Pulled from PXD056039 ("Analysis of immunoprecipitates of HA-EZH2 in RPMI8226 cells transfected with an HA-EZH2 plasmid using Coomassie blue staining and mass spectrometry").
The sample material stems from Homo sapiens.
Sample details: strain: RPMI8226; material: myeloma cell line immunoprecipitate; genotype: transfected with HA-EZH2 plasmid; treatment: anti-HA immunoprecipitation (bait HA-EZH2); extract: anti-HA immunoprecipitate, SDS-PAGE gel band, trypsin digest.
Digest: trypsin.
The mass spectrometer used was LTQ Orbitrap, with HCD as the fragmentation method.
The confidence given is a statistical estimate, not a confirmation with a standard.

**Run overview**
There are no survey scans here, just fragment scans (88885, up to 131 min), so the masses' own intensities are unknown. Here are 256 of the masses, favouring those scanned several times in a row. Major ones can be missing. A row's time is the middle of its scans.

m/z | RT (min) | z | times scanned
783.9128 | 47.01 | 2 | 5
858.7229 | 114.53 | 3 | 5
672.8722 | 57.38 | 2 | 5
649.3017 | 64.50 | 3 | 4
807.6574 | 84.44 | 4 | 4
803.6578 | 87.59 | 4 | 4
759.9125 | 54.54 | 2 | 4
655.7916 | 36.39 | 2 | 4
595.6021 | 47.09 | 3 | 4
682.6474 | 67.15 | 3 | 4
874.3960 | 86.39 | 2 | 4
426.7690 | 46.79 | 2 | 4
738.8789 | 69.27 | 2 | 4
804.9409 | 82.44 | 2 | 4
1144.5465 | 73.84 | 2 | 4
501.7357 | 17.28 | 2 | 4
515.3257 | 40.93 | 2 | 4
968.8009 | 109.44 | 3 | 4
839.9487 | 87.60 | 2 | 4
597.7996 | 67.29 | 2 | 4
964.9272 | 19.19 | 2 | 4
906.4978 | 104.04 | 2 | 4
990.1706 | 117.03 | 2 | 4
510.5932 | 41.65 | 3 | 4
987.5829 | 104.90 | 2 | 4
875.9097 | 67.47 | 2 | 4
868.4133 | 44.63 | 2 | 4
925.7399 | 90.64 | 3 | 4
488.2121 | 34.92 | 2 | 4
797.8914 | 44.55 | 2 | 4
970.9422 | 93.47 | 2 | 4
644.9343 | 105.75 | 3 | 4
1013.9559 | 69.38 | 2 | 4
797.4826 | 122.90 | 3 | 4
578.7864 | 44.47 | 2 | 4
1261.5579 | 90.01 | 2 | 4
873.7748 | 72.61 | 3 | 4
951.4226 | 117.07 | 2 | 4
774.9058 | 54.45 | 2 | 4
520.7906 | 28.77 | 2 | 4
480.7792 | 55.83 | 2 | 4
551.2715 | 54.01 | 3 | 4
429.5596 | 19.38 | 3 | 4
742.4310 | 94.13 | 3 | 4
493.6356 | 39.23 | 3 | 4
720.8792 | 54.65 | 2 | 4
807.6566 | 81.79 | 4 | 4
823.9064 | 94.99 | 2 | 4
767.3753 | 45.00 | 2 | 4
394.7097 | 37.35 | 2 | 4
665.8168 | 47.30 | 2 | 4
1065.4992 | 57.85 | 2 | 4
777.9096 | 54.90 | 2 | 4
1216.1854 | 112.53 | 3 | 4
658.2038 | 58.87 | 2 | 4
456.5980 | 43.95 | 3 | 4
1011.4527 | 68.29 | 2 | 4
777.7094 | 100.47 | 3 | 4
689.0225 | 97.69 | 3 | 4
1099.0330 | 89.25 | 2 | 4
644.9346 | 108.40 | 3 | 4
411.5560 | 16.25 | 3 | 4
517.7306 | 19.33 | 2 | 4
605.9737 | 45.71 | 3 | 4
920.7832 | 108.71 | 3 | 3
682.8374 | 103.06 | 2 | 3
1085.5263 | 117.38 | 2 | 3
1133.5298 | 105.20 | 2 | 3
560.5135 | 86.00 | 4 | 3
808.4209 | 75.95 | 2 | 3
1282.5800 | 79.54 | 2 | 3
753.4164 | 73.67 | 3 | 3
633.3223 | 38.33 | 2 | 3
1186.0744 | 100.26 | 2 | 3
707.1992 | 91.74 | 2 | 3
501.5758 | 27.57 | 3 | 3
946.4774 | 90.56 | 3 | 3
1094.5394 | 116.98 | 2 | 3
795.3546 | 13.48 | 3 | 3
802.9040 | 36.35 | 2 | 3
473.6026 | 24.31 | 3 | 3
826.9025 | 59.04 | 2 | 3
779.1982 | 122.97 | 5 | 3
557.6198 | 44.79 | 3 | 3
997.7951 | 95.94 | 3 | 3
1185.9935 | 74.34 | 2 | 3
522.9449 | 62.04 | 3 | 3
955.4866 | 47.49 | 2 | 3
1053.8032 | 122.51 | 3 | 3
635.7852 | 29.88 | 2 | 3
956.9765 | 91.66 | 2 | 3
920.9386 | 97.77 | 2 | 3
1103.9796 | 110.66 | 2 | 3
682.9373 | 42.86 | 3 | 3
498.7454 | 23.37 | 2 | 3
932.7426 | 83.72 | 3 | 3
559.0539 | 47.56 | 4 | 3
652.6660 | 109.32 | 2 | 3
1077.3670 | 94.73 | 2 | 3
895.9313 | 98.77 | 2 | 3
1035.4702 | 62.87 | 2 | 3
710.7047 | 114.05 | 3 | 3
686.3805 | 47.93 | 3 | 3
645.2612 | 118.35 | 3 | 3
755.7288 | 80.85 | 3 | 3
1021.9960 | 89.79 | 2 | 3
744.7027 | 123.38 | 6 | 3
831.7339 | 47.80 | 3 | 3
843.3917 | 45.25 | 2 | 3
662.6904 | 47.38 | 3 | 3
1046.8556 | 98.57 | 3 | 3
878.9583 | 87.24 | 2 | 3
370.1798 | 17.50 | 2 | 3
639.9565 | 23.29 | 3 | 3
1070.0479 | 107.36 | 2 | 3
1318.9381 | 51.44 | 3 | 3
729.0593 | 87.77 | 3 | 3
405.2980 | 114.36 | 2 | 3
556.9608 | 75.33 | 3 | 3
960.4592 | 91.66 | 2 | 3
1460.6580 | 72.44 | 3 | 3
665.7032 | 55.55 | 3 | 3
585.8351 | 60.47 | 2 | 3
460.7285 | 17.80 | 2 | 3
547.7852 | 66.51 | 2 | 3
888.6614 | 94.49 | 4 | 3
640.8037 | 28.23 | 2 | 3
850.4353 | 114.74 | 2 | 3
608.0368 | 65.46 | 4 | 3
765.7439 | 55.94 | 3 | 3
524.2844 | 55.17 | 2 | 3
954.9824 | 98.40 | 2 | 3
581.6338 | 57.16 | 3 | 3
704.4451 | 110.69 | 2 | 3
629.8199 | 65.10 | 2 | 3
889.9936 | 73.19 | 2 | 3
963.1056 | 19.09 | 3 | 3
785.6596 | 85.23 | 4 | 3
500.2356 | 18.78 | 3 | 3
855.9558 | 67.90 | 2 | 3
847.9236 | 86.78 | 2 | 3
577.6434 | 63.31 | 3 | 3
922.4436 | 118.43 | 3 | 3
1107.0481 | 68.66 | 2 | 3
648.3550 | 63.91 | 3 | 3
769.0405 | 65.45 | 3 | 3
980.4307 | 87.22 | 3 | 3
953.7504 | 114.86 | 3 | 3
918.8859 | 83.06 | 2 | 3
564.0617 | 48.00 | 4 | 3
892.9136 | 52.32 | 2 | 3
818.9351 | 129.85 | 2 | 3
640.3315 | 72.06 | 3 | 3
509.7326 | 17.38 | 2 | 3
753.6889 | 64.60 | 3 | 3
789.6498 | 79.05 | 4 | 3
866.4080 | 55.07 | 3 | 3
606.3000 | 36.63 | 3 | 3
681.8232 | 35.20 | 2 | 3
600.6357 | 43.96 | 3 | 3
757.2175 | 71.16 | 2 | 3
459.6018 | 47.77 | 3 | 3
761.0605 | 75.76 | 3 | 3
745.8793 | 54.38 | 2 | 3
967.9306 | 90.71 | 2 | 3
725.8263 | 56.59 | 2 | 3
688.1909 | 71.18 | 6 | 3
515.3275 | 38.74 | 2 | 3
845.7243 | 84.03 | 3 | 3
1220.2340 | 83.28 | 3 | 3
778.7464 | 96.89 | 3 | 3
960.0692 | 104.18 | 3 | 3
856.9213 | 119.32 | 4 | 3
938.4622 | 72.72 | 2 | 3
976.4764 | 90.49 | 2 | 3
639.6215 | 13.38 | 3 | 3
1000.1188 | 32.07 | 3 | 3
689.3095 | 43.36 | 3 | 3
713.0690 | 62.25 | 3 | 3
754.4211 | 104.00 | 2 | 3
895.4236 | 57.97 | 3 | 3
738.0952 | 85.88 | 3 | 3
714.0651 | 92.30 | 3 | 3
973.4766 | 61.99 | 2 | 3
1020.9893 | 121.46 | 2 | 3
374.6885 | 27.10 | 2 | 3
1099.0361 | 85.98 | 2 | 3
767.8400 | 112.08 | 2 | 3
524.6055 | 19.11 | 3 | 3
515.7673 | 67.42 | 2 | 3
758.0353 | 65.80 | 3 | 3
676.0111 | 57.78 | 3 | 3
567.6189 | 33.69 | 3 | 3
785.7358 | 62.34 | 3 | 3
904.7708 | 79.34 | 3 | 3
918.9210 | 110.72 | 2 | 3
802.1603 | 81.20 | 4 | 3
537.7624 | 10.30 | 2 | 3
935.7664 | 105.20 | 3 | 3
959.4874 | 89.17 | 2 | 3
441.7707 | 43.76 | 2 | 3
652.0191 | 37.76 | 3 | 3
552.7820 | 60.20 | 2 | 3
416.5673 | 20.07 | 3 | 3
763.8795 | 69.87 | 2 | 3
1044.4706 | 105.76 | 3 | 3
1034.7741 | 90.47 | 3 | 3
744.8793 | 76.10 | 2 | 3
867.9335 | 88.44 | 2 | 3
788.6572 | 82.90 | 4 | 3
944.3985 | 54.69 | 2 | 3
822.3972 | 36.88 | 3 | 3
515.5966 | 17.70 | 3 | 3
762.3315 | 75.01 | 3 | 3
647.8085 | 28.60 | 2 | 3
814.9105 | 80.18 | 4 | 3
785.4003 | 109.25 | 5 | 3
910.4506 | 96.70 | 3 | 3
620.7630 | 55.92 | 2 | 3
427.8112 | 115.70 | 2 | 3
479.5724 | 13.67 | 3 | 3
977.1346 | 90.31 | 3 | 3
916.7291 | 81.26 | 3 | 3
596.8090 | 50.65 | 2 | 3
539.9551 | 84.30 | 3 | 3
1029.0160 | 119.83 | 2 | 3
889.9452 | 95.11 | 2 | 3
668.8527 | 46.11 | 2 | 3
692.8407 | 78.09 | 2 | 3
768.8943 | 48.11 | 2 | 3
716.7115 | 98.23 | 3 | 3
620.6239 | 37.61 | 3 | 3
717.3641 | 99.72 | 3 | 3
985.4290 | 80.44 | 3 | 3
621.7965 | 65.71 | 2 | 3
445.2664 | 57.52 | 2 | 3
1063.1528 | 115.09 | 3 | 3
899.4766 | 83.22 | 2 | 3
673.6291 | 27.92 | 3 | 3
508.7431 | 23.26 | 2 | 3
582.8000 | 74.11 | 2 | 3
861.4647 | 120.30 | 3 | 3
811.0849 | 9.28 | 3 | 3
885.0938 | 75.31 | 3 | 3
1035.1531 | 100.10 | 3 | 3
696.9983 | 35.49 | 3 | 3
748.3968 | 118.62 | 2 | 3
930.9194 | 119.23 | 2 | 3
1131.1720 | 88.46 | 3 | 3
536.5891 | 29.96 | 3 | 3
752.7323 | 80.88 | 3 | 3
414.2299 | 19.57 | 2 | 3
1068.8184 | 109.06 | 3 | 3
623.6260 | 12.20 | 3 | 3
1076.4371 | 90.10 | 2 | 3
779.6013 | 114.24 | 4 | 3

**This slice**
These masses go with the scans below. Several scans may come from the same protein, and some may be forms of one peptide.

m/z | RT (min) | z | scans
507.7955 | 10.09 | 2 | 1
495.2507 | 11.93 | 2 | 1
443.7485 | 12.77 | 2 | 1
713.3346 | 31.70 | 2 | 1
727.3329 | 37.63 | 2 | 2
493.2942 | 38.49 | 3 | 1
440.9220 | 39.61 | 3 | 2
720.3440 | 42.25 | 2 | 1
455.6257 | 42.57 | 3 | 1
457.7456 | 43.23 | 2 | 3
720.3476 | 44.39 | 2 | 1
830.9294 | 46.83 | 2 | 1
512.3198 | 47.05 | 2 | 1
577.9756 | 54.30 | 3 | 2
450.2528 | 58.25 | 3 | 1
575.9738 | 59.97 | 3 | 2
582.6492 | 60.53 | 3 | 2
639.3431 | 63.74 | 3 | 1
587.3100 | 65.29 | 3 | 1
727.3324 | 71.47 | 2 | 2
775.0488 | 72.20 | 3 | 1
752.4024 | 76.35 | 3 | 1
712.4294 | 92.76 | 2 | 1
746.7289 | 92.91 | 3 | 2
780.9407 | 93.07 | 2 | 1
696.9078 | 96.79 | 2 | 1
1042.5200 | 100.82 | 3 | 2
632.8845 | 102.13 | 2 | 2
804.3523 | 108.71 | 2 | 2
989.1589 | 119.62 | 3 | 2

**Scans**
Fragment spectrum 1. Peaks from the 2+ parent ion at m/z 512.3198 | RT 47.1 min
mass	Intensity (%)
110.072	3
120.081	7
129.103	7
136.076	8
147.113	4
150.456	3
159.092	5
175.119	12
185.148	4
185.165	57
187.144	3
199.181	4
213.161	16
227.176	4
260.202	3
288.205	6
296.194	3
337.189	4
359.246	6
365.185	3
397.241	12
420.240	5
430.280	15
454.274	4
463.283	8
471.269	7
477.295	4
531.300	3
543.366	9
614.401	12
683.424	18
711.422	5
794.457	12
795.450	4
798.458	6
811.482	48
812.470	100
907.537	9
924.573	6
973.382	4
Shortlist:
1) VLQS(-h2o)ALAAIR	fairly high, 90%
Source protein: Interleukin enhancer-binding factor 2 (ILF2, Q12905)
What each peak is: 175.12 y1, 185.17 a2, 213.16 b2, 288.21 y2, 359.25 y3, 397.24 y8-H2O++, 430.28 y4, 454.27 y9-NH3++, 543.37 y5, 614.40 y6, 683.42 y7, 794.46 y8-NH3, 811.48 y8, 907.54 y9-NH3, 924.57 y9

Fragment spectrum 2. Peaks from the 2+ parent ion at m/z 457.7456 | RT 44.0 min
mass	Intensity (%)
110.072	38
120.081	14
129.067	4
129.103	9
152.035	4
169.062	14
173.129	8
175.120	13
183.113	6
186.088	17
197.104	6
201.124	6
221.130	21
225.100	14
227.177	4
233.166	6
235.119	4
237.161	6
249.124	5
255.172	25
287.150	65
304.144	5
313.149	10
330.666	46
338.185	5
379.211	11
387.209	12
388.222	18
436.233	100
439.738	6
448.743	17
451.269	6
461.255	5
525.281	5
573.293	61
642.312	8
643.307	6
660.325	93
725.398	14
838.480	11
Shortlist:
1) (fo)-ILSHGGFR	fairly high, 90%
Source protein: Interleukin enhancer-binding factor 2 (ILF2, Q12905)
What each peak is: 110.07 imm H, 120.08 imm F, 173.13 internal-LS-CO, 175.12 y1, 183.11 internal-LS-H2O, 197.10 internal-SH-CO, 201.12 internal-LS, 225.10 internal-SH, 227.18 a2, 237.16 b2-H2O, 255.17 b2, 287.15 y5++, 330.67 y6++, 338.19 internal-LSH, 379.21 y3, 387.21 y7++, 436.23 y4, 448.74 prec-H2O++, 461.26 b4-H2O, 573.29 y5, 642.31 y6-H2O, 660.33 y6

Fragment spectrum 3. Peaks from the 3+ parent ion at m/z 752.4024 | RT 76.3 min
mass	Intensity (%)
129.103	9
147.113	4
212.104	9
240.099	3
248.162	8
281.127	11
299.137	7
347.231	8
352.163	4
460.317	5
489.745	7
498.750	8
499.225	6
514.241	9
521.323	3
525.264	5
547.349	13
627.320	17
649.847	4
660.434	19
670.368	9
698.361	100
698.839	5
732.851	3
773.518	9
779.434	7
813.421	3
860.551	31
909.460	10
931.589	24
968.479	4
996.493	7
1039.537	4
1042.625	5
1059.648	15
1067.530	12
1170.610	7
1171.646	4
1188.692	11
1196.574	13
Shortlist:
1) RNQDLAPNSAEQASILSLVTK	high, 99%
Source protein: Interleukin enhancer-binding factor 2 (ILF2, Q12905)
What each peak is: 129.10 y1-H2O, 147.11 y1, 212.10 internal-PN, 248.16 y2, 281.13 internal-PNS-H2O, 299.14 internal-PNS, 347.23 y3, 460.32 y4, 489.75 b9-H2O++, 498.75 b9++, 514.24 b4, 521.32 y10-H2O++, 525.26 b10-H2O++, 547.35 y5, 627.32 b5, 660.43 y6, 670.37 a6, 698.36 b6, 732.85 b14-H2O++, 773.52 y7, 779.43 y15++, 860.55 y8, 909.46 b8, 931.59 y9, 996.49 b9, 1039.54 a10, 1042.63 y10-NH3, 1059.65 y10, 1067.53 b10, 1188.69 y11, 1196.57 b11

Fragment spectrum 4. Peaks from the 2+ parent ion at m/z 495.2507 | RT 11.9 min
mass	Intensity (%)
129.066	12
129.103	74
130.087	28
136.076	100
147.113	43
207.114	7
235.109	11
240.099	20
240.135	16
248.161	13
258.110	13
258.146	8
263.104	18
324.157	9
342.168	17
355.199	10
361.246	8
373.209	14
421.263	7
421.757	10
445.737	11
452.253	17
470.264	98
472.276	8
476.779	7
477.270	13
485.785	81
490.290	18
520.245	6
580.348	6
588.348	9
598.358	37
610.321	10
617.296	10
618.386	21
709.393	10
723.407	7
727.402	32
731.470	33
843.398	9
Shortlist:
1) (fo)-AYEKPPEK	fairly high, 90%
Source protein: Interleukin enhancer-binding factor 2 (ILF2, Q12905)
What each peak is: 129.10 y1-H2O, 130.09 y1-NH3, 136.08 imm Y, 147.11 y1, 235.11 a2, 258.15 y2-H2O, 263.10 b2, 324.16 internal-PPE, 355.20 y3-H2O, 373.21 y3, 445.74 y7++, 452.25 y4-H2O, 470.26 y4, 520.25 b4, 580.35 y5-H2O, 598.36 y5, 617.30 b5, 709.39 y6-H2O, 727.40 y6, 843.40 b7

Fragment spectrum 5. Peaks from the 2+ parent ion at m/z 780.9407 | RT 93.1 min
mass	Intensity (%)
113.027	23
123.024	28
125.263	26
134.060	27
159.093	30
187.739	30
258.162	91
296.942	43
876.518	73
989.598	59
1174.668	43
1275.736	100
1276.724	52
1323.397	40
Shortlist:
1) WVTGQLSLTSLSLR	fairly high, 90%
Source protein: Synaptosomal-associated protein 47 (SNAP47, Q5SQN1)
What each peak is: 159.09 imm W, 258.16 a2, 876.52 y8, 989.60 y9, 1174.67 y11, 1275.74 y12

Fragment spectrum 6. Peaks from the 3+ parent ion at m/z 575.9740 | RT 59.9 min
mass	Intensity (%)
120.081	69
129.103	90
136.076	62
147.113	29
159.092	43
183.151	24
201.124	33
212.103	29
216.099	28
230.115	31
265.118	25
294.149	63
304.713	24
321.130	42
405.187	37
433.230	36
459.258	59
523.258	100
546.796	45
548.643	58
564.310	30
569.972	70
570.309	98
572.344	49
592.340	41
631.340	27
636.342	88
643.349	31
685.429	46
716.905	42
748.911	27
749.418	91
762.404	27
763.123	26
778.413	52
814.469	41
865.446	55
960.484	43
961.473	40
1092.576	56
Shortlist:
1) QTVLDKYELLTQM(ox)K	fairly high, 90%
Source protein: Vacuolar protein sorting-associated protein 37A (VPS37A, Q8NEZ2)
What each peak is: 129.10 y1-H2O, 136.08 imm Y, 147.11 y1, 201.12 internal-TV, 212.10 b2-H2O, 230.12 b2, 294.15 y2, 405.19 y3-NH3, 459.26 y4-CH4SO, 523.26 y4, 569.97 prec-H2O+++, 570.31 prec-NH3+++, 572.34 y5-CH4SO, 636.34 y5, 685.43 y6-CH4SO, 716.91 y12-CH4SO++, 748.91 y12++, 749.42 y6, 814.47 y7-CH4SO, 960.48 b8-NH3

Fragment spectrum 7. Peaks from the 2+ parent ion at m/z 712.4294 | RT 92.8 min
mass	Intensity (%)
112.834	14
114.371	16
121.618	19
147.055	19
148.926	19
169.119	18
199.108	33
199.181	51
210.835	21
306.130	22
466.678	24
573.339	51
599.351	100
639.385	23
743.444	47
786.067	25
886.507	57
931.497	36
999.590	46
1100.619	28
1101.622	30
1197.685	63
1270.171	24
Shortlist:
1) ILPTLE(me)AVAALGNK	low, 40%
Source protein: Interleukin enhancer-binding factor 2 (ILF2, Q12905), if the peptide is right
What each peak is: 199.11 internal-PT, 199.18 a2, 573.34 y6, 599.35 y12++, 743.44 y8, 886.51 y9, 999.59 y10, 1197.69 y12

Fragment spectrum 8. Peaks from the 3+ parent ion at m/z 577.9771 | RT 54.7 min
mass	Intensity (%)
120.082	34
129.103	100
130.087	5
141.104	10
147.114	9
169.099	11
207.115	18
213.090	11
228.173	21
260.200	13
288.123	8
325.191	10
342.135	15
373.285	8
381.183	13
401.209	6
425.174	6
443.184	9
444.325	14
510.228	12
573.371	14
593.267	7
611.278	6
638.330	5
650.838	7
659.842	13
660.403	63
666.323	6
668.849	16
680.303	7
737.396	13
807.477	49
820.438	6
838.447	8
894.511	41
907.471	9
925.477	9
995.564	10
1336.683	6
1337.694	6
Shortlist:
1) VKPAPDETSFSEALLK	high, 99%
Source protein: Interleukin enhancer-binding factor 2 (ILF2, Q12905)
What each peak is: 120.08 imm F, 129.10 y1-H2O, 130.09 y1-NH3, 141.10 internal-PA-CO, 147.11 y1, 169.10 internal-PA, 213.09 internal-PD, 228.17 b2, 260.20 y2, 288.12 internal-SEA, 342.14 internal-PDE, 373.29 y3, 381.18 internal-PAPD, 401.21 internal-SEAL, 443.18 internal-PDET, 444.33 y4, 510.23 internal-PAPDE, 573.37 y5, 611.28 internal-PAPDET, 659.84 y12-H2O++, 660.40 y6, 668.85 y12++, 737.40 b7, 807.48 y7, 820.44 b8-H2O, 838.45 b8, 894.51 y8, 907.47 b9-H2O, 925.48 b9, 995.56 y9, 1336.68 y12, 1337.69 y12 isotope

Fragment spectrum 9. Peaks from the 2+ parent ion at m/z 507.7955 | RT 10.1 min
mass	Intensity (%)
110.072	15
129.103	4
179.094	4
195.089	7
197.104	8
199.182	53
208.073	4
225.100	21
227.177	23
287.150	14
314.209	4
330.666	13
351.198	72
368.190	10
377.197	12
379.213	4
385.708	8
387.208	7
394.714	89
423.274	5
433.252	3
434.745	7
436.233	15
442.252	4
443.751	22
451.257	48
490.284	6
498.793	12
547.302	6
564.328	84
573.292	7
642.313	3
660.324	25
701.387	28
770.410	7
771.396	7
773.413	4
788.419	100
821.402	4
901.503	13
Shortlist:
1) ILSHGGFRK	high, 99%
Source protein: Interleukin enhancer-binding factor 2 (ILF2, Q12905)
What each peak is: 110.07 imm H, 129.10 y1-H2O, 195.09 internal-HG, 197.10 internal-SH-CO, 199.18 a2, 225.10 internal-SH, 227.18 b2, 314.21 b3, 351.20 y6++, 385.71 y7-H2O++, 394.71 y7++, 434.75 b8++, 442.25 y8-H2O++, 451.26 y8++, 490.28 b5-H2O, 498.79 prec-H2O++, 547.30 b6-H2O, 564.33 y5, 701.39 y6, 770.41 y7-H2O, 771.40 y7-NH3, 788.42 y7, 901.50 y8

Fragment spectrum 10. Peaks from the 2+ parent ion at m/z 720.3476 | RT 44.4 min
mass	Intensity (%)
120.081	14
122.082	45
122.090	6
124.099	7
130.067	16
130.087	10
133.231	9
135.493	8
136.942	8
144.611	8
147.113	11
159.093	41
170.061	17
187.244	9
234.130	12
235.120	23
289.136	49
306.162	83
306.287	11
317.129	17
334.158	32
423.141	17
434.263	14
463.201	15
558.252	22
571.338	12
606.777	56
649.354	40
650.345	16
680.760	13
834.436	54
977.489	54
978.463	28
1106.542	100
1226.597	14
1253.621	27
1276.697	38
Shortlist:
1) WFEE(me)NASQSTVK	fairly high, 90%
Source protein: Interleukin enhancer-binding factor 2 (ILF2, Q12905)
What each peak is: 120.08 imm F, 130.09 y1-NH3, 147.11 y1, 159.09 imm W, 306.16 a2, 334.16 b2, 434.26 y4, 463.20 b3, 649.35 y6, 834.44 y8, 977.49 y9, 1106.54 y10, 1253.62 y11

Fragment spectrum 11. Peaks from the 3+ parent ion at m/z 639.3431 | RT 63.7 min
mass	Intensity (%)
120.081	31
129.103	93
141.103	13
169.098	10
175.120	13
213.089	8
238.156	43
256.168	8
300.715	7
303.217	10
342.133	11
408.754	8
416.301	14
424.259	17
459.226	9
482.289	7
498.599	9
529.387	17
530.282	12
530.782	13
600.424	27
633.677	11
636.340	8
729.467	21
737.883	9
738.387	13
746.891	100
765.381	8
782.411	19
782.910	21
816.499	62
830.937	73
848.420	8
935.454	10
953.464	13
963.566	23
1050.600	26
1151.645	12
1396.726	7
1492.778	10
Shortlist:
1) (fo)-VKPAPDETSFSEALLKR	fairly high, 90%
Source protein: Interleukin enhancer-binding factor 2 (ILF2, Q12905)
What each peak is: 120.08 imm F, 141.10 internal-PA-CO, 169.10 internal-PA, 175.12 y1, 213.09 internal-PD, 238.16 b2-H2O, 256.17 b2, 300.72 y5++, 303.22 y2, 342.13 internal-PDE, 408.75 y7++, 416.30 y3, 424.26 b4, 482.29 y8++, 529.39 y4, 600.42 y5, 633.68 prec-NH3+++, 636.34 b6, 729.47 y6, 737.88 y13-H2O++, 738.39 y13-H2O++ isotope, 746.89 y13++, 765.38 b7, 782.41 y14++, 782.91 y14++ isotope, 816.50 y7, 830.94 y15++, 848.42 b8-H2O, 935.45 b9-H2O, 953.46 b9, 963.57 y8, 1050.60 y9, 1151.65 y10, 1492.78 y13

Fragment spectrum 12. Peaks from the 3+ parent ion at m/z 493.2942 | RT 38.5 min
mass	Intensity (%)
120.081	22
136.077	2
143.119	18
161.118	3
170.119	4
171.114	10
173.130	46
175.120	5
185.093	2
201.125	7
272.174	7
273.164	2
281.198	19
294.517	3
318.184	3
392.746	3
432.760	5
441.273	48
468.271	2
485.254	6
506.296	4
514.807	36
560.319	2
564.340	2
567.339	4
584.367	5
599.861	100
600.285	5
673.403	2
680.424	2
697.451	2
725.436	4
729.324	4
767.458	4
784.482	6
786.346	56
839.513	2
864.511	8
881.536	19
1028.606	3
Shortlist: none found

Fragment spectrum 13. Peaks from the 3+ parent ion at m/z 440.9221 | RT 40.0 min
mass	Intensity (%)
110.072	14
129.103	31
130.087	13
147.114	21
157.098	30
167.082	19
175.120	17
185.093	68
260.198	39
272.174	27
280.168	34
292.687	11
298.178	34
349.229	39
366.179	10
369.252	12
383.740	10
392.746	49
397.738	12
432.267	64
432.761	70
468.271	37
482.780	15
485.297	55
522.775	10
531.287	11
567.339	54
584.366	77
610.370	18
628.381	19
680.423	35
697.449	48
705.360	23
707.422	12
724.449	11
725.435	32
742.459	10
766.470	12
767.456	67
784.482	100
Shortlist:
1) KLDPELHLDIK	fairly high, 90%
Source protein: Interleukin enhancer-binding factor 2 (ILF2, Q12905)
What each peak is: 110.07 imm H, 129.10 y1-H2O, 130.09 y1-NH3, 147.11 y1, 260.20 y2, 482.78 y8++, 522.78 b9-NH3++, 531.29 b9++

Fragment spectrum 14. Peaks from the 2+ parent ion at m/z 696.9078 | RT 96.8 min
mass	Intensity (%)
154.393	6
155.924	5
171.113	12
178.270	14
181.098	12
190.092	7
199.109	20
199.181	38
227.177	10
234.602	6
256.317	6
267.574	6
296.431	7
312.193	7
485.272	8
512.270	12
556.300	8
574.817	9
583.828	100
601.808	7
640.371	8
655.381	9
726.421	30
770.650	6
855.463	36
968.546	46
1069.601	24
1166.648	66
Shortlist:
1) ILPTLEAVAALGN(-nh3)K	medium, 70%
Source protein: Interleukin enhancer-binding factor 2 (ILF2, Q12905), if the peptide is right
What each peak is: 171.11 internal-AV, 181.10 internal-PT-H2O, 199.11 internal-PT, 199.18 a2, 227.18 b2, 312.19 internal-LPT, 485.27 y5, 574.82 y12-H2O++, 583.83 y12++, 640.37 y13++, 655.38 y7, 726.42 y8, 855.46 y9, 968.55 y10, 1069.60 y11, 1166.65 y12

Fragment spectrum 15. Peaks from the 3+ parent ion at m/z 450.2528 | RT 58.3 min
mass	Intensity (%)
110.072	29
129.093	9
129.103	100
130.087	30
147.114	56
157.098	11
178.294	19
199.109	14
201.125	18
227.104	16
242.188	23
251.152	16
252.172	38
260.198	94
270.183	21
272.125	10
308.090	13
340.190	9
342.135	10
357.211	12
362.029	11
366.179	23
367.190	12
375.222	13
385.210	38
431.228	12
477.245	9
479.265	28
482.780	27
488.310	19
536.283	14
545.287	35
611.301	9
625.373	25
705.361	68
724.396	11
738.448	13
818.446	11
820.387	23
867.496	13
Compared with scan 13, the neutral mass is about 27.99 Da heavier. Recurring here: scan 13's y1, y2 and y8++. Moved by the same mass, divided by the ion's charge: scan 13's b9++ to 545.29.
Shortlist:
1) (fo)-KLDPELHLDIK	fairly high, 90%
Source protein: Interleukin enhancer-binding factor 2 (ILF2, Q12905)
What each peak is: 110.07 imm H, 129.10 a1, 130.09 y1-NH3, 147.11 y1, 157.10 b1, 199.11 internal-PE-CO, 227.10 internal-PE, 242.19 a2, 251.15 internal-LH, 252.17 b2-H2O, 260.20 y2, 270.18 b2, 340.19 internal-PEL, 357.21 a3, 366.18 internal-HLD, 375.22 y3, 385.21 b3, 431.23 b7++, 477.25 internal-PELH, 479.27 b8-NH3++, 482.78 y8++, 488.31 y4, 536.28 b9-H2O++, 545.29 b9++, 611.30 b5, 625.37 y5, 705.36 internal-PELHLD, 724.40 b6, 738.45 y6, 867.50 y7

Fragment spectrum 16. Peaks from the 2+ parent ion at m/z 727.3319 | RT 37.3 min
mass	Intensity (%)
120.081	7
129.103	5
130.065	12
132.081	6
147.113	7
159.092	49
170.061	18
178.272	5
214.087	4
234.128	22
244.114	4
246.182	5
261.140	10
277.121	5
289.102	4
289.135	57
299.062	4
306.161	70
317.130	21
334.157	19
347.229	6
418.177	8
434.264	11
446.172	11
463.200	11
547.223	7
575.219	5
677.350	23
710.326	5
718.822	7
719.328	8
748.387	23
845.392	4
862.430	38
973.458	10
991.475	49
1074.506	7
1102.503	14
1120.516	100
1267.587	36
Against scan 10, the neutral mass is about 13.97 Da heavier. Shared peaks include scan 10's b2, b3, y1 and y4. Moved by the same mass: scan 10's y9 to 991.48, y10 to 1120.52, y11 to 1267.59.
Shortlist:
1) WFEENAS(fo)QSTVK	fairly high, 85%
Source protein: Interleukin enhancer-binding factor 2 (ILF2, Q12905)
What each peak is: 120.08 imm F, 129.10 y1-H2O, 147.11 y1, 159.09 imm W, 246.18 y2, 277.12 internal-FE, 306.16 a2, 334.16 b2, 347.23 y3, 434.26 y4, 463.20 b3, 677.35 y6, 718.82 prec-NH3++, 719.33 prec-NH3++ isotope, 748.39 y7, 862.43 y8, 973.46 y9-H2O, 991.48 y9, 1102.50 y10-H2O, 1120.52 y10, 1267.59 y11

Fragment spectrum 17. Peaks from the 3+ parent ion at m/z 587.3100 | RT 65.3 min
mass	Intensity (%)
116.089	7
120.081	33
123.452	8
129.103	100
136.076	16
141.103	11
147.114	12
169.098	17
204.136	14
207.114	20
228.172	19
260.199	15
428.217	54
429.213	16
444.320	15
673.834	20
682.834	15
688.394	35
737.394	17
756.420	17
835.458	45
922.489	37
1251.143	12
Against scan 8, this peptide measures about 28.00 Da heavier. The peaks in common include scan 8's b2, b7, y1, y2 and y4. Moved by the same mass, divided by the ion's charge: that scan's y6 to 688.39, y7 to 835.46, y8 to 922.49, y12++ to 682.83.
Shortlist:
1) VKPAPDETSFS(fo)EALLK	fairly high, 85%
Source protein: Interleukin enhancer-binding factor 2 (ILF2, Q12905)
What each peak is: 120.08 imm F, 129.10 y1-H2O, 141.10 internal-PA-CO, 147.11 y1, 169.10 internal-PA, 228.17 b2, 260.20 y2, 444.32 y4, 673.83 y12-H2O++, 682.83 y12++, 688.39 y6, 737.39 b7, 835.46 y7, 922.49 y8

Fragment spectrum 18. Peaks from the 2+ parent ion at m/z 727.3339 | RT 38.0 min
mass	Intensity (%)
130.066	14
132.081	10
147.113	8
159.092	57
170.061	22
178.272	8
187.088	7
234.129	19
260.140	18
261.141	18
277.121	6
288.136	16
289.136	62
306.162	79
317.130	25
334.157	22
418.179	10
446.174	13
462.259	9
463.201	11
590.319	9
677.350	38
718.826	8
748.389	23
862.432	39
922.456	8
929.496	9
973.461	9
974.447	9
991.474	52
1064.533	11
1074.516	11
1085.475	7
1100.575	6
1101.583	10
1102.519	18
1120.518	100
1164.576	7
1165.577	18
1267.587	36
The same precursor as scan 16. A modification may sit on another residue here, which would move the fragments between the two sites. The peaks in common include scan 16's b3, y1, y6, y7, y8, y9, y10 and y11.
Shortlist:
1) WFEENASQS(fo)TVK	low, 60%
2) WFEENASQST(fo)VK	very low, 30%
Positional isomers that this scan does not fully resolve.
Source protein: Interleukin enhancer-binding factor 2 (ILF2, Q12905)
What each peak is (best match): 147.11 y1, 159.09 imm W, 277.12 internal-FE, 306.16 a2, 334.16 b2, 462.26 y4, 463.20 b3, 590.32 y5, 677.35 y6, 718.83 prec-NH3++, 748.39 y7, 862.43 y8, 973.46 y9-H2O, 974.45 y9-NH3, 991.47 y9, 1120.52 y10, 1267.59 y11

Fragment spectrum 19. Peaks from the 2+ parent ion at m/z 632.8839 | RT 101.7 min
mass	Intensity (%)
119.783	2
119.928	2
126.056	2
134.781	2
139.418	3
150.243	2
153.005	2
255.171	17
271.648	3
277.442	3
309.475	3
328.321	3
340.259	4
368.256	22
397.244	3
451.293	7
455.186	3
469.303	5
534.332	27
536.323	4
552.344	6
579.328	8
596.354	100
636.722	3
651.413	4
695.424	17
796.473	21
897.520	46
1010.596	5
Shortlist:
1) (fo)-ILITTVPPNLR	fairly high, 90%
Source protein: Interleukin enhancer-binding factor 2 (ILF2, Q12905)
What each peak is: 255.17 b2, 340.26 a3, 368.26 b3, 451.29 b4-H2O, 469.30 b4, 552.34 b5-H2O, 579.33 y5-NH3, 596.35 y5, 651.41 b6-H2O, 695.42 y6, 796.47 y7, 897.52 y8, 1010.60 y9

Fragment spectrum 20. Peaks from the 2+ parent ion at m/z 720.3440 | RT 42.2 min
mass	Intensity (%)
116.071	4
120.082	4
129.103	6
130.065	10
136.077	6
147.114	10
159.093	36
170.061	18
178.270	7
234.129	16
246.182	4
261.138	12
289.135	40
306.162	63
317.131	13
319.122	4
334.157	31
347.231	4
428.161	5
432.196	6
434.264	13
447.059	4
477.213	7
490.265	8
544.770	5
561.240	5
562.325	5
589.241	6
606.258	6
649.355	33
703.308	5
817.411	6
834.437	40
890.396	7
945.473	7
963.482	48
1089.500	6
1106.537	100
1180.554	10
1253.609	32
The same precursor as scan 10, but 2 min earlier. A modification may sit on another residue here, which would move the fragments between the two sites. The peaks in common include scan 10's b2, y1, y4, y6, y8, y10 and y11.
Shortlist:
1) WFE(me)ENASQSTVK	fairly high, 90%
Source protein: Interleukin enhancer-binding factor 2 (ILF2, Q12905)
What each peak is: 120.08 imm F, 129.10 y1-H2O, 147.11 y1, 159.09 imm W, 246.18 y2, 306.16 a2, 334.16 b2, 347.23 y3, 434.26 y4, 477.21 b3, 544.77 y10-H2O++, 562.33 y5, 606.26 b4, 649.36 y6, 817.41 y8-NH3, 834.44 y8, 945.47 y9-H2O, 963.48 y9, 1106.54 y10, 1253.61 y11

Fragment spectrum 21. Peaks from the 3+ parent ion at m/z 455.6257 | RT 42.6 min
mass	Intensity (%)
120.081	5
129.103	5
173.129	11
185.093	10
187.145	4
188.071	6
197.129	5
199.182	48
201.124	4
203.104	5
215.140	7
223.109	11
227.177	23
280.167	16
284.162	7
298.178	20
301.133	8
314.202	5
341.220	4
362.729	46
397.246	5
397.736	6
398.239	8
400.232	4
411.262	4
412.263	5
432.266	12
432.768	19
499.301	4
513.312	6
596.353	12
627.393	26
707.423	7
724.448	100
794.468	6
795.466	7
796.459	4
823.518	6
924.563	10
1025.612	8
Shortlist:
1) ILITTVPPNLRK	high, 99%
Source protein: Interleukin enhancer-binding factor 2 (ILF2, Q12905)
What each peak is: 129.10 y1-H2O, 173.13 internal-TV-CO, 185.09 internal-TT-H2O, 187.15 internal-IT-CO, 197.13 internal-VP, 199.18 a2, 201.12 internal-TV, 203.10 internal-TT, 215.14 internal-IT, 227.18 b2, 280.17 internal-TVP-H2O, 298.18 internal-TVP, 314.20 y5++, 362.73 y6++, 412.26 y7++, 513.31 y9++, 627.39 y5, 707.42 y6-NH3, 724.45 y6, 823.52 y7, 924.56 y8, 1025.61 y9

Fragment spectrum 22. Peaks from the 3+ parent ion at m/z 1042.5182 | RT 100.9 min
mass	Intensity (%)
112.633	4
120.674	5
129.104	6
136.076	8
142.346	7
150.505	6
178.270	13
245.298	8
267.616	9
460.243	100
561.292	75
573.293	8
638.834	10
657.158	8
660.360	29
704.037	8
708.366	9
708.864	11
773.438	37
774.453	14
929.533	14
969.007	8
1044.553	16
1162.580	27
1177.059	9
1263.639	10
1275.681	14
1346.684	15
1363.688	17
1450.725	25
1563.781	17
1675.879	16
Shortlist:
1) KILGQEGDASYLASEISTW(diox)DGVIVTPSEK	low, 40%
Source protein: Interleukin enhancer-binding factor 2 (ILF2, Q12905), if the peptide is right
What each peak is: 129.10 y1-H2O, 136.08 imm Y, 460.24 y4, 561.29 y5, 660.36 y6, 708.37 b14-H2O++, 708.86 b14-NH3++, 773.44 y7, 929.53 y9, 1044.55 y10, 1162.58 b11, 1177.06 b22++, 1275.68 b12, 1346.68 b13, 1363.69 y12, 1450.73 y13, 1563.78 y14, 1675.88 b16

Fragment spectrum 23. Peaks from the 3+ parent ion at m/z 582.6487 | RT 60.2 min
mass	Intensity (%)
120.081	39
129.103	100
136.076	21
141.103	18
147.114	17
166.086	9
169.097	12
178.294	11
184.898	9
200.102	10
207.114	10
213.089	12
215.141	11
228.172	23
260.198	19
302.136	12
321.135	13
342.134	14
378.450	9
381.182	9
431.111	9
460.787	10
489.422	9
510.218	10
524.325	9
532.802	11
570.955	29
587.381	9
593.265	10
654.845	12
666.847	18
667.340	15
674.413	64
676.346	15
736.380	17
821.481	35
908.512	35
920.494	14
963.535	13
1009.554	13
Compared with scan 8, this peptide measures about 14.01 Da heavier. Shared peaks include scan 8's b2, y1 and y2. Shifted by that mass: that scan's y5 to 587.38, y6 to 674.41, y7 to 821.48, y8 to 908.51.
Shortlist:
1) VKPAPDETSFSE(me)ALLK	fairly high, 85%
Source protein: Interleukin enhancer-binding factor 2 (ILF2, Q12905)
What each peak is: 120.08 imm F, 129.10 y1-H2O, 147.11 y1, 228.17 b2, 260.20 y2, 302.14 internal-SE(me)A, 342.13 internal-PDE, 587.38 y5, 666.85 y12-H2O++, 667.34 y12-NH3++, 674.41 y6, 821.48 y7, 908.51 y8, 1009.55 y9

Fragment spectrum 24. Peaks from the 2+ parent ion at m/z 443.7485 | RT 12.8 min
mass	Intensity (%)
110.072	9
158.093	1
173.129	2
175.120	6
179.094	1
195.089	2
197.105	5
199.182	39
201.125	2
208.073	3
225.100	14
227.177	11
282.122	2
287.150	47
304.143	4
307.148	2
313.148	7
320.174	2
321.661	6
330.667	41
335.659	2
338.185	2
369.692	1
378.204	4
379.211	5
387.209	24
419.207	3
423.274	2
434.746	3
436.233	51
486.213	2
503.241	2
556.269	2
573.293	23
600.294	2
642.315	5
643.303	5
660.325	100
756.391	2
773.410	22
Compared with scan 2, the neutral mass is about 27.99 Da lighter. Recurring here: that scan's y1, y3, y4, y5, y5++, y6, y6++ and y7++. Shifted by that mass: scan 2's b2 to 227.18.
Shortlist:
1) ILSHGGFR	high, 99%
Source protein: Interleukin enhancer-binding factor 2 (ILF2, Q12905)
What each peak is: 110.07 imm H, 158.09 y1-NH3, 173.13 internal-LS-CO, 175.12 y1, 195.09 internal-HG, 197.11 internal-SH-CO, 199.18 a2, 201.13 internal-LS, 225.10 internal-SH, 227.18 b2, 282.12 internal-SHG, 287.15 y5++, 320.17 internal-LSH-H2O, 321.66 y6-H2O++, 330.67 y6++, 338.19 internal-LSH, 378.20 y7-H2O++, 379.21 y3, 387.21 y7++, 419.21 y4-NH3, 434.75 prec-H2O++, 436.23 y4, 556.27 y5-NH3, 573.29 y5, 642.32 y6-H2O, 643.30 y6-NH3, 660.33 y6, 756.39 y7-NH3, 773.41 y7

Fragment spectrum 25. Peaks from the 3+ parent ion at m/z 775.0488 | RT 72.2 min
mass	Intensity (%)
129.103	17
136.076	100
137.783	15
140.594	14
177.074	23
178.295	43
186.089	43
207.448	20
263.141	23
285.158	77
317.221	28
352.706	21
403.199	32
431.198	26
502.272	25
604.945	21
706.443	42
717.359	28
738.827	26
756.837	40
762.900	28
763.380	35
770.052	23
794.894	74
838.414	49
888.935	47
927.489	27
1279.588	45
Shortlist:
1) QGVYVTSPLVNNFTM(ox)HSDLGK	fairly high, 90%
Source protein: Vacuolar protein sorting-associated protein 37A (VPS37A, Q8NEZ2)
What each peak is: 129.10 y1-H2O, 136.08 imm Y, 186.09 b2, 263.14 internal-VY, 285.16 b3, 317.22 y3, 431.20 b4-NH3, 717.36 b7-H2O, 762.90 y14-CH4SO++, 794.89 y14++, 838.41 y15++, 888.94 y16++, 1279.59 y11

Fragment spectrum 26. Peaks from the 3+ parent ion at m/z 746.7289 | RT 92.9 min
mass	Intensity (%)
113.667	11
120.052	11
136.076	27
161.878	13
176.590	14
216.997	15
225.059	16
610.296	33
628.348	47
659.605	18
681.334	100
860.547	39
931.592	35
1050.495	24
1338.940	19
Shortlist:
1) RN(-nh3)QDLAPNSAEQASILSLVTK	very low, 25%
2) RNQ(-nh3)DLAPNSAEQASILSLVTK	very low, 15%
Positional isomers that this scan does not fully resolve.
Source protein: Interleukin enhancer-binding factor 2 (ILF2, Q12905), if the peptide is right
What each peak is (best match): 610.30 b5, 681.33 b6, 860.55 y8, 931.59 y9, 1050.50 b10

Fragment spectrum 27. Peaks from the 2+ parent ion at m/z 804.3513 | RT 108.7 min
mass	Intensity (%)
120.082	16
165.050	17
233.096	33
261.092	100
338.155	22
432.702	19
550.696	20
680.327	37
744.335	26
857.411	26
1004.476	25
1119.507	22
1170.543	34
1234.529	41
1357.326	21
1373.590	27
Shortlist:
1) MEIDDFLSSFM(ox)EK	high, 99%
Source protein: Vacuolar protein sorting-associated protein 37A (VPS37A, Q8NEZ2)
What each peak is: 120.08 imm F, 233.10 a2, 261.09 b2, 680.33 y6-CH4SO, 744.34 y6, 857.41 y7, 1004.48 y8, 1119.51 y9, 1170.54 y10-CH4SO, 1234.53 y10

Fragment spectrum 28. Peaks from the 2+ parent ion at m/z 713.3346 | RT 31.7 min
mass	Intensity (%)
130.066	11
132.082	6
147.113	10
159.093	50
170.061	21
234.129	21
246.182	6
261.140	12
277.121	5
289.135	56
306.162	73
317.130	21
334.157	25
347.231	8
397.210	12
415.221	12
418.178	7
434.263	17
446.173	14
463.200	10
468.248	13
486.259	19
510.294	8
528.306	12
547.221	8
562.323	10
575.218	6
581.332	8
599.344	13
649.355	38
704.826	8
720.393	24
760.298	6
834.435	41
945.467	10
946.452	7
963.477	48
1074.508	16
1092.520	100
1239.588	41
Relative to scan 20, this peptide measures about 14.02 Da lighter. The peaks in common include scan 20's y1, y2, y3, y4, y5, y6, y8 and y9. Shifted by that mass: that scan's b3 to 463.20, y10 to 1092.52, y11 to 1239.59.
Shortlist:
1) WFEENASQSTVK	high, 99%
Source protein: Interleukin enhancer-binding factor 2 (ILF2, Q12905)
What each peak is: 147.11 y1, 159.09 imm W, 246.18 y2, 277.12 internal-FE, 306.16 a2, 334.16 b2, 347.23 y3, 434.26 y4, 463.20 b3, 562.32 y5, 649.36 y6, 704.83 prec-NH3++, 720.39 y7, 760.30 b6-NH3, 834.44 y8, 945.47 y9-H2O, 946.45 y9-NH3, 963.48 y9, 1074.51 y10-H2O, 1092.52 y10, 1239.59 y11

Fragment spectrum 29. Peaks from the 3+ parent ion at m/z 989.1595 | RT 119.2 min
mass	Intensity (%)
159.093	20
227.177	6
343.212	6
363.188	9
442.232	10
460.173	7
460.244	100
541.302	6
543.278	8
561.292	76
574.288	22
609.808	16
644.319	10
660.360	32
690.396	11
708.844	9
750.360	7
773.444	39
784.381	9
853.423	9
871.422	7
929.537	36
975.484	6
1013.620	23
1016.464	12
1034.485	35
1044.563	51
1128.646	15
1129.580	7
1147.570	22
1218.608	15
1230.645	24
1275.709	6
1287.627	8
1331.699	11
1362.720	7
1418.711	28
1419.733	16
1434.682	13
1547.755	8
Shortlist:
1) ILGQEGDASYLASEISTWDGVIVTPSEK	high, 99%
Source protein: Interleukin enhancer-binding factor 2 (ILF2, Q12905)
What each peak is: 159.09 imm W, 227.18 b2, 363.19 y3, 442.23 y4-H2O, 460.24 y4, 541.30 b5, 543.28 y5-H2O, 561.29 y5, 660.36 y6, 773.44 y7, 784.38 b8, 871.42 b9, 929.54 y9, 1034.49 b10, 1044.56 y10, 1147.57 b11, 1218.61 b12, 1230.65 y11, 1287.63 b13-H2O, 1331.70 y12, 1434.68 b14, 1547.76 b15
Looks chimeric with: LDVSSDSFDPLLALYAPR, 2+, precursor 990.01. Ions: 343.21 y3, 690.40 y6, 1013.62 y9, 1128.65 y10, 1275.71 y11

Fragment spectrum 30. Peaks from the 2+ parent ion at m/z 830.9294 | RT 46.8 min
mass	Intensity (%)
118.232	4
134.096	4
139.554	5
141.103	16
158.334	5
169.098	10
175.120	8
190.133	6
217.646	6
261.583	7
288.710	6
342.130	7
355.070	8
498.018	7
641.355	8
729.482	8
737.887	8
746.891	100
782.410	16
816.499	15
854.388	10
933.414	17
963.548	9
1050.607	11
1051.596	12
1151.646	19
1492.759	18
Relative to scan 11, this peptide measures about 255.16 Da lighter. Recurring here: that scan's y1, y7, y9, y10, y13++ and y14++. Shifted by that mass: scan 11's b4 to 169.10 (b2 here).
Shortlist:
1) PAPDETSFSEALLKR	high, 99%
Source protein: Interleukin enhancer-binding factor 2 (ILF2, Q12905)
What each peak is: 141.10 a2, 169.10 b2, 175.12 y1, 342.13 internal-PDE, 737.89 y13-H2O++, 746.89 y13++, 782.41 y14++, 816.50 y7, 1050.61 y9, 1151.65 y10

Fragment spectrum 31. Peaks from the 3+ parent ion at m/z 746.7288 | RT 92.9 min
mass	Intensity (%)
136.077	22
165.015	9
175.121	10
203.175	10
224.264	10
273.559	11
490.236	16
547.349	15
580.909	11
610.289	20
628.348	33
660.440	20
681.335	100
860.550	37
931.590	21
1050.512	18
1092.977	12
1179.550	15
Shortlist:
1) RN(-nh3)QDLAPNSAEQASILSLVTK	low, 45%
2) RNQ(-nh3)DLAPNSAEQASILSLVTK	very low, 25%
Positional isomers that this scan does not fully resolve.
Source protein: Interleukin enhancer-binding factor 2 (ILF2, Q12905), if the peptide is right
What each peak is (best match): 490.24 b9++, 547.35 y5, 610.29 b5, 660.44 y6, 681.34 b6, 860.55 y8, 931.59 y9, 1050.51 b10, 1179.55 b11

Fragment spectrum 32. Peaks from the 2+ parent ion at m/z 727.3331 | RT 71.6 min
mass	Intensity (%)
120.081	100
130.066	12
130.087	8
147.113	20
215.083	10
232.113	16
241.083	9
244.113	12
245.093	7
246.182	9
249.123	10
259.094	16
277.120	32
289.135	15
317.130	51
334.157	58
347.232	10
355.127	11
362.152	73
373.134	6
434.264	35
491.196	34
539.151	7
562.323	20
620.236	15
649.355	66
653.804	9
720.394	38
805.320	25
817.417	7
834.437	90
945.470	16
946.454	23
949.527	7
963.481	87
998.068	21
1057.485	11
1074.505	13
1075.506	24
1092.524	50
Same precursor as scan 16, but 34 min later. A modification may sit on another residue here, which would move the fragments between the two sites. Recurring here: that scan's y1, y2, y3 and y4.
Shortlist:
1) (fo)-WFEENASQSTVK	fairly high, 90%
Source protein: Interleukin enhancer-binding factor 2 (ILF2, Q12905)
What each peak is: 120.08 imm F, 130.09 y1-NH3, 147.11 y1, 215.08 b1, 241.08 internal-EE-H2O, 246.18 y2, 249.12 internal-FE-CO, 259.09 internal-EE, 277.12 internal-FE, 334.16 a2, 347.23 y3, 362.15 b2, 434.26 y4, 491.20 b3, 562.32 y5, 620.24 b4, 649.36 y6, 720.39 y7, 805.32 b6, 817.42 y8-NH3, 834.44 y8, 945.47 y9-H2O, 946.45 y9-NH3, 963.48 y9, 1074.51 y10-H2O, 1075.51 y10-NH3, 1092.52 y10

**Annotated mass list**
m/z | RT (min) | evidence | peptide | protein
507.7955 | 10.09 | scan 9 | ILSHGGFRK | ILF2
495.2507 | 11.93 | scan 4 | (fo)-AYEKPPEK | ILF2
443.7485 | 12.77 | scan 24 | ILSHGGFR | ILF2
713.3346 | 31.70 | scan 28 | WFEENASQSTVK | ILF2
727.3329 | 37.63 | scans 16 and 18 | WFEENAS(fo)QSTVK | ILF2
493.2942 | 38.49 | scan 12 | unknown | -
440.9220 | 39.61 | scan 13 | KLDPELHLDIK | ILF2
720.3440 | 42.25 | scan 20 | WFE(me)ENASQSTVK | ILF2
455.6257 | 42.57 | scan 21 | ILITTVPPNLRK | ILF2
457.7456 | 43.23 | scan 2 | (fo)-ILSHGGFR | ILF2
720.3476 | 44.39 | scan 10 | WFEE(me)NASQSTVK | ILF2
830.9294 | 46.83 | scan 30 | PAPDETSFSEALLKR | ILF2
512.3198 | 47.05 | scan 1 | VLQS(-h2o)ALAAIR | ILF2
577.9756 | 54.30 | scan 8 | VKPAPDETSFSEALLK | ILF2
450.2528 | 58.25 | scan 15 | (fo)-KLDPELHLDIK | ILF2
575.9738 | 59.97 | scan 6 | QTVLDKYELLTQM(ox)K | VPS37A
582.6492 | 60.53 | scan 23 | VKPAPDETSFSE(me)ALLK | ILF2
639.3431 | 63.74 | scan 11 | (fo)-VKPAPDETSFSEALLKR | ILF2
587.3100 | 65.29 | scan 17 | VKPAPDETSFS(fo)EALLK | ILF2
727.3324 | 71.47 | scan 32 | (fo)-WFEENASQSTVK | ILF2
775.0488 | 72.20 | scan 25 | QGVYVTSPLVNNFTM(ox)HSDLGK | VPS37A
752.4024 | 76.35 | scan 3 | RNQDLAPNSAEQASILSLVTK | ILF2
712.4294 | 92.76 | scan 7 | ILPTLE(me)AVAALGNK (only a guess) | ILF2, if the peptide is right
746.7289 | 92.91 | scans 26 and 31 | RN(-nh3)QDLAPNSAEQASILSLVTK (only a guess) | ILF2, if the peptide is right
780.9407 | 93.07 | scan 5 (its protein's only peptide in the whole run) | WVTGQLSLTSLSLR | SNAP47 (rests on one peptide)
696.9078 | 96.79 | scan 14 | ILPTLEAVAALGN(-nh3)K (uncertain) | ILF2, if the peptide is right
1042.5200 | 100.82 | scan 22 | KILGQEGDASYLASEISTW(diox)DGVIVTPSEK (only a guess) | ILF2, if the peptide is right
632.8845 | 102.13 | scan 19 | (fo)-ILITTVPPNLR | ILF2
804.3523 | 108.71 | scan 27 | MEIDDFLSSFM(ox)EK | VPS37A
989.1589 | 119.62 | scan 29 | ILGQEGDASYLASEISTWDGVIVTPSEK | ILF2

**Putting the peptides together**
- Scans 1, 2, 3, 4, 8, 9, 10, 11, 13, 15, 16, 17, 18, 19, 20, 21, 23, 24, 28, 29, 30 and 32: 13 peptides of Interleukin enhancer-binding factor 2 (ILF2, Q12905). These scans cover residues 44-80, 175-206, 210-221 and 320-364 of its 390 residues. Scans 7, 14, 22, 26 and 31 may belong here too.
- Scans 6, 25 and 27: 3 peptides of Vacuolar protein sorting-associated protein 37A (VPS37A, Q8NEZ2). These scans cover residues 94-114, 295-308 and 357-369 of its 397 residues.